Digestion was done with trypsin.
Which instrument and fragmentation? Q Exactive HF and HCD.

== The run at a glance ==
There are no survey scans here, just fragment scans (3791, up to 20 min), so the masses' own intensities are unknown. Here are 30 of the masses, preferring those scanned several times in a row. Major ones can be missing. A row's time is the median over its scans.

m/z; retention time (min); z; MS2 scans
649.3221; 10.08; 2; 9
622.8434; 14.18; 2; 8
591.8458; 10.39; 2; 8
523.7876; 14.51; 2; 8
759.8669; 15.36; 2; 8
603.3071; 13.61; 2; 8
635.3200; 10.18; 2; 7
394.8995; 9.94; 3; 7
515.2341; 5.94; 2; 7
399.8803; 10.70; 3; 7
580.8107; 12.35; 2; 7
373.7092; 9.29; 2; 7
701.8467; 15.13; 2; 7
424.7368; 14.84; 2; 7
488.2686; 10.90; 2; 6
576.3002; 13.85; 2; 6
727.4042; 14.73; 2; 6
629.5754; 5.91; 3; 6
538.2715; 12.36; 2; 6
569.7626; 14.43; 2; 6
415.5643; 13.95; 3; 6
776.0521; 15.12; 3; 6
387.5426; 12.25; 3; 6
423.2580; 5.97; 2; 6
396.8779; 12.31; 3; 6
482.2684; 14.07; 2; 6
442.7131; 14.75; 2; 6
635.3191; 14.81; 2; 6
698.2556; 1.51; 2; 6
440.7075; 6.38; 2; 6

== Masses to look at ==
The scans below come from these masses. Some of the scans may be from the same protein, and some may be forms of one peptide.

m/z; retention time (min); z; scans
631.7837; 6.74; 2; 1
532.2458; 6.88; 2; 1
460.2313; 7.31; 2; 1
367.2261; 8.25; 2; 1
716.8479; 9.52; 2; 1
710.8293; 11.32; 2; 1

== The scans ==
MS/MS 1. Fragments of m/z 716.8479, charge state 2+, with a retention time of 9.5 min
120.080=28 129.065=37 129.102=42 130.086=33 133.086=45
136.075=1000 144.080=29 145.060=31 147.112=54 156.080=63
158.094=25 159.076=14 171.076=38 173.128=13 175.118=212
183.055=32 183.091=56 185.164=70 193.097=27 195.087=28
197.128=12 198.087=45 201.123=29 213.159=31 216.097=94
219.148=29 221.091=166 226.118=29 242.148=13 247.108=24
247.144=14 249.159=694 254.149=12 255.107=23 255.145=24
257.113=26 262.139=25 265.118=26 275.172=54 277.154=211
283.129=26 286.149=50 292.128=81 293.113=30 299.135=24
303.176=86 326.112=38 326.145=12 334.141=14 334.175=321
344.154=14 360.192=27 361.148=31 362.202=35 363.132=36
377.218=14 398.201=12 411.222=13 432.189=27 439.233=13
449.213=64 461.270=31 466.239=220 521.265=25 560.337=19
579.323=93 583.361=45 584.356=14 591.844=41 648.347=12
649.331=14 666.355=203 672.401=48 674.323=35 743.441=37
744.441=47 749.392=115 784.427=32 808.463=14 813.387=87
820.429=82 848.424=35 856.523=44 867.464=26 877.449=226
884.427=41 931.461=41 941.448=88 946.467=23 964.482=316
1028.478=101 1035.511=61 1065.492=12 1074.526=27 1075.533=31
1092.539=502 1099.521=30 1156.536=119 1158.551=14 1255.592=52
Proposed peptide: LYGASGAM[Oxidation]SIYQR - firm
Peaks accounted for: {"y1": 175.118, "y2": 303.176, "y3": 466.239, "y4": 579.323, "y5": 666.355, "y6": 813.387, "y7": 884.427, "y8": 941.448, "y9": 1028.478, "y10": 1099.521, "y11": 1156.536, "b2": 277.154, "b3": 334.175, "y1-NH3": 158.094, "y2-NH3": 286.149, "y3-NH3": 449.213, "y5-H2O": 648.347, "y5-NH3": 649.331, "y6-CH4SO": 749.392, "y7-CH4SO": 820.429, "y8-CH4SO": 877.449, "y9-CH4SO": 964.482, "y10-CH4SO": 1035.511, "y11-CH4SO": 1092.539, "a2": 249.159, "internal-GA": 129.065, "internal-SG": 145.060, "internal-AS": 159.076, "internal-SI-CO": 173.128, "internal-YG-CO": 193.097, "internal-GAS-H2O": 198.087, "internal-SI": 201.123, "internal-GAS": 216.097, "internal-YG": 221.091, "internal-YQ": 292.128, "internal-SGAM[Oxidation]": 363.132, "imm(Y)": 136.075}

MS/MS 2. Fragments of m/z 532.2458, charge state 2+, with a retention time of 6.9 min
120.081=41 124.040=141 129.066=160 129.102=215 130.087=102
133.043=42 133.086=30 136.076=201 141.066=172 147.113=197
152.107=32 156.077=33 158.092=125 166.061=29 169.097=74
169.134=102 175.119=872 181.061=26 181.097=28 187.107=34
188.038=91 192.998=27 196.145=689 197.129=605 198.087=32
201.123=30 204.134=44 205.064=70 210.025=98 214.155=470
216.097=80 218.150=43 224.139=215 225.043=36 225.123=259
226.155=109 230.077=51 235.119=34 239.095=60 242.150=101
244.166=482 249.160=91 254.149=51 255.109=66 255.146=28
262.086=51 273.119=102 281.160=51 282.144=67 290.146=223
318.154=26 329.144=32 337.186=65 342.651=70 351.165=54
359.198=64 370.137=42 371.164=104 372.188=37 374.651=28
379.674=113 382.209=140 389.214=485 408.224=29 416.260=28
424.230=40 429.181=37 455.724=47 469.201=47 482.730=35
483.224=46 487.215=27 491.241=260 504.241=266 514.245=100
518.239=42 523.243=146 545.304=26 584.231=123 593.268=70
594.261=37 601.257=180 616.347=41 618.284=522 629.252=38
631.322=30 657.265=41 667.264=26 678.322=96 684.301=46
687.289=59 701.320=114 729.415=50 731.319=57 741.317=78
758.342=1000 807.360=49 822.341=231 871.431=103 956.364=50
Proposed peptide: QLGM[Oxidation]NDVDR - firm
Peaks accounted for: {"y1": 175.119, "y2": 290.146, "y3": 389.214, "y4": 504.241, "y5": 618.284, "y7": 822.341, "b2": 242.150, "y1-NH3": 158.092, "y2-NH3": 273.119, "y3-NH3": 372.188, "y4-NH3": 487.215, "y5-NH3": 601.257, "y6-CH4SO": 701.320, "y6-NH3++": 374.651, "y7-CH4SO": 758.342, "y8-CH4SO": 871.431, "b2-H2O": 224.139, "b2-NH3": 225.123, "b3-H2O": 281.160, "b3-NH3": 282.144, "b4-CH4SO": 382.209, "b4-NH3": 429.181, "b6-H2O": 657.265, "a2": 214.155, "p-H2O++": 523.243, "internal-NDV": 329.144}

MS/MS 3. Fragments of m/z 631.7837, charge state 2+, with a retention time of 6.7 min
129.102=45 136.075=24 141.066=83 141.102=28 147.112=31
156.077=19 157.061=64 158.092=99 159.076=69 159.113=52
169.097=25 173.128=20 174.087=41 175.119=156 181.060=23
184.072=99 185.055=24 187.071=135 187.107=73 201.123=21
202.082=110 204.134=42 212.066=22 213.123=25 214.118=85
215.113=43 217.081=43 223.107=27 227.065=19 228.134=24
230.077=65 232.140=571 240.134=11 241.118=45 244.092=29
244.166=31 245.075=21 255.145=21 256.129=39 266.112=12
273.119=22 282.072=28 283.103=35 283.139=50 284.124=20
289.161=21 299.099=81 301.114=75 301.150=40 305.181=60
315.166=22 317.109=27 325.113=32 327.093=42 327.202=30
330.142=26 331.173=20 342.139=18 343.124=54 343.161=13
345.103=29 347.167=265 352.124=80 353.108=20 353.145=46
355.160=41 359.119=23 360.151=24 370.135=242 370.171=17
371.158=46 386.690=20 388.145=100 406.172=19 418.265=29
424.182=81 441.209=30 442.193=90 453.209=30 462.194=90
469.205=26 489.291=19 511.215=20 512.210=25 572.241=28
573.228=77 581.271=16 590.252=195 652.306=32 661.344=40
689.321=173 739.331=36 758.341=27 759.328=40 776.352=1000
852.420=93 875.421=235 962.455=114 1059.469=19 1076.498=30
Proposed peptide: ADNSVSVQDDGR - firm
Peaks accounted for: {"y1": 175.119, "y2": 232.140, "y3": 347.167, "y4": 462.194, "y5": 590.252, "y6": 689.321, "y7": 776.352, "y8": 875.421, "y9": 962.455, "y10": 1076.498, "b2": 187.071, "b3": 301.114, "b4": 388.145, "y1-NH3": 158.092, "y2-NH3": 215.113, "y3-NH3": 330.142, "y5-H2O": 572.241, "y5-NH3": 573.228, "y7-H2O": 758.341, "y7-NH3": 759.328, "y10-NH3": 1059.469, "b3-H2O": 283.103, "b4-H2O": 370.135, "b5-H2O": 469.205, "a2": 159.076, "a3": 273.119, "a4": 360.151, "internal-SV-CO": 159.113, "internal-SV-H2O": 169.097, "internal-NS-CO": 174.087, "internal-NS-H2O": 184.072, "internal-SV": 187.107, "internal-NS": 202.082, "internal-VQ": 228.134, "internal-DN": 230.077, "internal-QD": 244.092, "internal-NSV-H2O": 283.139, "internal-DNS-H2O": 299.099, "internal-NSV": 301.150, "internal-SVQ": 315.166, "internal-DNS": 317.109, "internal-VQD": 343.161, "internal-QDD": 359.119}

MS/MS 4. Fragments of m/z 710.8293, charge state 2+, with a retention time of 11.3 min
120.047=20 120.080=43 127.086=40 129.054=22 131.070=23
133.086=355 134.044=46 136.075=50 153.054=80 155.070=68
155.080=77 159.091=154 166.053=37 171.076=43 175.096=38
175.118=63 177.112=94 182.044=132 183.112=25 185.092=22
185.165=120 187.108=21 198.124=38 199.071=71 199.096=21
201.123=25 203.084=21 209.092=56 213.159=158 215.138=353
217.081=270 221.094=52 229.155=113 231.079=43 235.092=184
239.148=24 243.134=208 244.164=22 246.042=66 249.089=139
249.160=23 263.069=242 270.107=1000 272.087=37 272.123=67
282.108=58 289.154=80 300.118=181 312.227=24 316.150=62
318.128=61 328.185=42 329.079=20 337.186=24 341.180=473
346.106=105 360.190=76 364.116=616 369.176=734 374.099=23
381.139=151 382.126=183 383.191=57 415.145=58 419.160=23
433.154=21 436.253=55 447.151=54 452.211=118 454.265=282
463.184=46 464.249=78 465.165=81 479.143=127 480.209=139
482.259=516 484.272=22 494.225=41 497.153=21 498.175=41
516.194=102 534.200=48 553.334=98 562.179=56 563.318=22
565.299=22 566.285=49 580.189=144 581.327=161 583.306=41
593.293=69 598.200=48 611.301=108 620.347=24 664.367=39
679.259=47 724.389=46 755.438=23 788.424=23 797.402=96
Proposed peptide: IEPGDVLVTDM[Oxidation]TD - firm
Peaks accounted for: {"y1": 134.044, "y2": 235.092, "y3": 382.126, "y4": 497.153, "y5": 598.200, "b2": 243.134, "b6": 611.301, "b7": 724.389, "y2-H2O": 217.081, "y3-CH4SO": 318.128, "y3-H2O": 364.116, "y4-CH4SO": 433.154, "y4-H2O": 479.143, "y5-CH4SO": 534.200, "y5-H2O": 580.189, "y6-H2O": 679.259, "b5-H2O": 494.225, "b6-H2O": 593.293, "a2": 215.138, "a6": 583.306, "internal-PGD": 270.107, "internal-GDV": 272.123, "internal-VLV": 312.227, "internal-VTD": 316.150, "internal-DVL": 328.185, "internal-PGDV": 369.176, "internal-VTDM[Oxidation]": 463.184, "internal-TDM[Oxidation]T": 465.165, "internal-PGDVL": 482.259, "internal-PGDVLV": 581.327}

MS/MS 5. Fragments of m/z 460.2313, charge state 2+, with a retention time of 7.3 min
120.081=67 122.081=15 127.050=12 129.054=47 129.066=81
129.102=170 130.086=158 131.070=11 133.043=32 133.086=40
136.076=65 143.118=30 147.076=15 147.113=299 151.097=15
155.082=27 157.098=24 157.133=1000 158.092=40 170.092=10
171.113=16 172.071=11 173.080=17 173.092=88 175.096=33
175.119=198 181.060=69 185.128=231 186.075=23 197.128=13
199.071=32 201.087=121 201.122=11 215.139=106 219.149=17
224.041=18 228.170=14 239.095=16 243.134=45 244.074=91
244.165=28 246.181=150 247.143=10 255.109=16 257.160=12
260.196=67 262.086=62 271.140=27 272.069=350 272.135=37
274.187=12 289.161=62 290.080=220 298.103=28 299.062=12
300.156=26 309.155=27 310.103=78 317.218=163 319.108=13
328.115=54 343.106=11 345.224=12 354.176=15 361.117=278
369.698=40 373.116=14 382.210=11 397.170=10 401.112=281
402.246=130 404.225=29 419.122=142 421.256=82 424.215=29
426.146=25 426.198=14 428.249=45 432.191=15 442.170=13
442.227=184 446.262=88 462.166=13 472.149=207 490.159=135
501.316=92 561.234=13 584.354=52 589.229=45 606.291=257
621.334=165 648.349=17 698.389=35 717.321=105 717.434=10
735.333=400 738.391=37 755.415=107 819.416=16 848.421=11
Proposed peptide: ALEC[Carbamidomethyl]EAVK - firm
Peaks accounted for: {"y1": 147.113, "y2": 246.181, "y3": 317.218, "y4": 446.262, "y5": 606.291, "y6": 735.333, "y7": 848.421, "b2": 185.128, "y1-H2O": 129.102, "y1-NH3": 130.086, "y2-H2O": 228.170, "y4-H2O": 428.249, "y6-H2O": 717.321, "a2": 157.133, "internal-EAV": 300.156, "internal-C[Carbamidomethyl]EA-H2O": 343.106, "internal-C[Carbamidomethyl]EA": 361.117, "internal-EC[Carbamidomethyl]E-H2O": 401.112, "internal-EC[Carbamidomethyl]E": 419.122, "internal-EC[Carbamidomethyl]EA": 490.159, "imm(C(cam))": 133.043}

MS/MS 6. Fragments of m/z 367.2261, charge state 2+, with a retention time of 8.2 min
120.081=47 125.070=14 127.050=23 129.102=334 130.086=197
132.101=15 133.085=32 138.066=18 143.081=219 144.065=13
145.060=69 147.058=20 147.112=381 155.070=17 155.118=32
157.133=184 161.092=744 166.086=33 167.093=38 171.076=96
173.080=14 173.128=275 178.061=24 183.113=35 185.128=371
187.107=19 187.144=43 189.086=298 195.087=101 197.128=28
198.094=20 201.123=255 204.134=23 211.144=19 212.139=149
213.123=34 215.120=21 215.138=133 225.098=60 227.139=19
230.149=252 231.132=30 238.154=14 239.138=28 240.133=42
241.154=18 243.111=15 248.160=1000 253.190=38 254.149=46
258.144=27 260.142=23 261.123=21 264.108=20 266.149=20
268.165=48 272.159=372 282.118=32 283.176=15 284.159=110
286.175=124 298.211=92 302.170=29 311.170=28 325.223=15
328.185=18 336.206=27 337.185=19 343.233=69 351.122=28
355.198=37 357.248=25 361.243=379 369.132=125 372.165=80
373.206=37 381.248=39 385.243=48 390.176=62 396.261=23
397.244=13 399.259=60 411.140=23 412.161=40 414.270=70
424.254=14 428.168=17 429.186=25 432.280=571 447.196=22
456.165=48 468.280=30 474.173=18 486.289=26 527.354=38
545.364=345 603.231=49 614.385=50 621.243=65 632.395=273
Proposed peptide: TLSATLK - tentative
Peaks accounted for: {"y1": 147.112, "y3": 361.243, "y4": 432.280, "y6": 632.395, "b2": 215.138, "b3": 302.170, "b4": 373.206, "y1-H2O": 129.102, "y1-NH3": 130.086, "y3-H2O": 343.233, "y4-H2O": 414.270, "y6-H2O": 614.385, "b2-H2O": 197.128, "b3-H2O": 284.159, "b4-H2O": 355.198, "a2": 187.144, "internal-LSA-H2O": 254.149, "internal-ATL-H2O": 268.165, "internal-LSA": 272.159, "internal-ATL": 286.175}

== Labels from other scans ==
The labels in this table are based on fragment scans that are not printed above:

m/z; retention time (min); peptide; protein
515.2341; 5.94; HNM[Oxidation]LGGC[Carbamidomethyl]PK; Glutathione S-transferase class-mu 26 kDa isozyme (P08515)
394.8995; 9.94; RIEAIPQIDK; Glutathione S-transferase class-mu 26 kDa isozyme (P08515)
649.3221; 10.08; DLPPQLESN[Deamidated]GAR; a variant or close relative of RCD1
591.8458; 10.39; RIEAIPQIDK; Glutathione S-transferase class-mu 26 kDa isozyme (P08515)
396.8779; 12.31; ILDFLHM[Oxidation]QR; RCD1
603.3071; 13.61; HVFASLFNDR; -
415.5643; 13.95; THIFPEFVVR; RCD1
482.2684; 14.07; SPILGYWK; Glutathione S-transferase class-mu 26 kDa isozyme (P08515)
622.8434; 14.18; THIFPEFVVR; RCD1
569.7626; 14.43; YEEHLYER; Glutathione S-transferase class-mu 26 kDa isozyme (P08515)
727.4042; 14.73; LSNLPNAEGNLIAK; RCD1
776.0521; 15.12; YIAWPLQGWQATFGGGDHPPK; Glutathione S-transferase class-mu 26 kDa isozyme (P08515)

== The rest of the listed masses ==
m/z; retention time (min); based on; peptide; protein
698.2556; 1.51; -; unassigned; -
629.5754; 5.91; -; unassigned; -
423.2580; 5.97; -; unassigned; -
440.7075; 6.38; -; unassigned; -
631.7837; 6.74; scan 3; ADNSVSVQDDGR; -
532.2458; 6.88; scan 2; QLGM[Oxidation]NDVDR; -
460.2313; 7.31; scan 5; ALEC[Carbamidomethyl]EAVK; -
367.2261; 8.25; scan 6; TLSATLK (uncertain); -
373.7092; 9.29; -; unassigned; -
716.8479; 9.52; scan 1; LYGASGAM[Oxidation]SIYQR; -
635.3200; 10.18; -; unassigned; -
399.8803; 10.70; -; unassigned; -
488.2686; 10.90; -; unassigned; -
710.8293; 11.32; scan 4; IEPGDVLVTDM[Oxidation]TD; -
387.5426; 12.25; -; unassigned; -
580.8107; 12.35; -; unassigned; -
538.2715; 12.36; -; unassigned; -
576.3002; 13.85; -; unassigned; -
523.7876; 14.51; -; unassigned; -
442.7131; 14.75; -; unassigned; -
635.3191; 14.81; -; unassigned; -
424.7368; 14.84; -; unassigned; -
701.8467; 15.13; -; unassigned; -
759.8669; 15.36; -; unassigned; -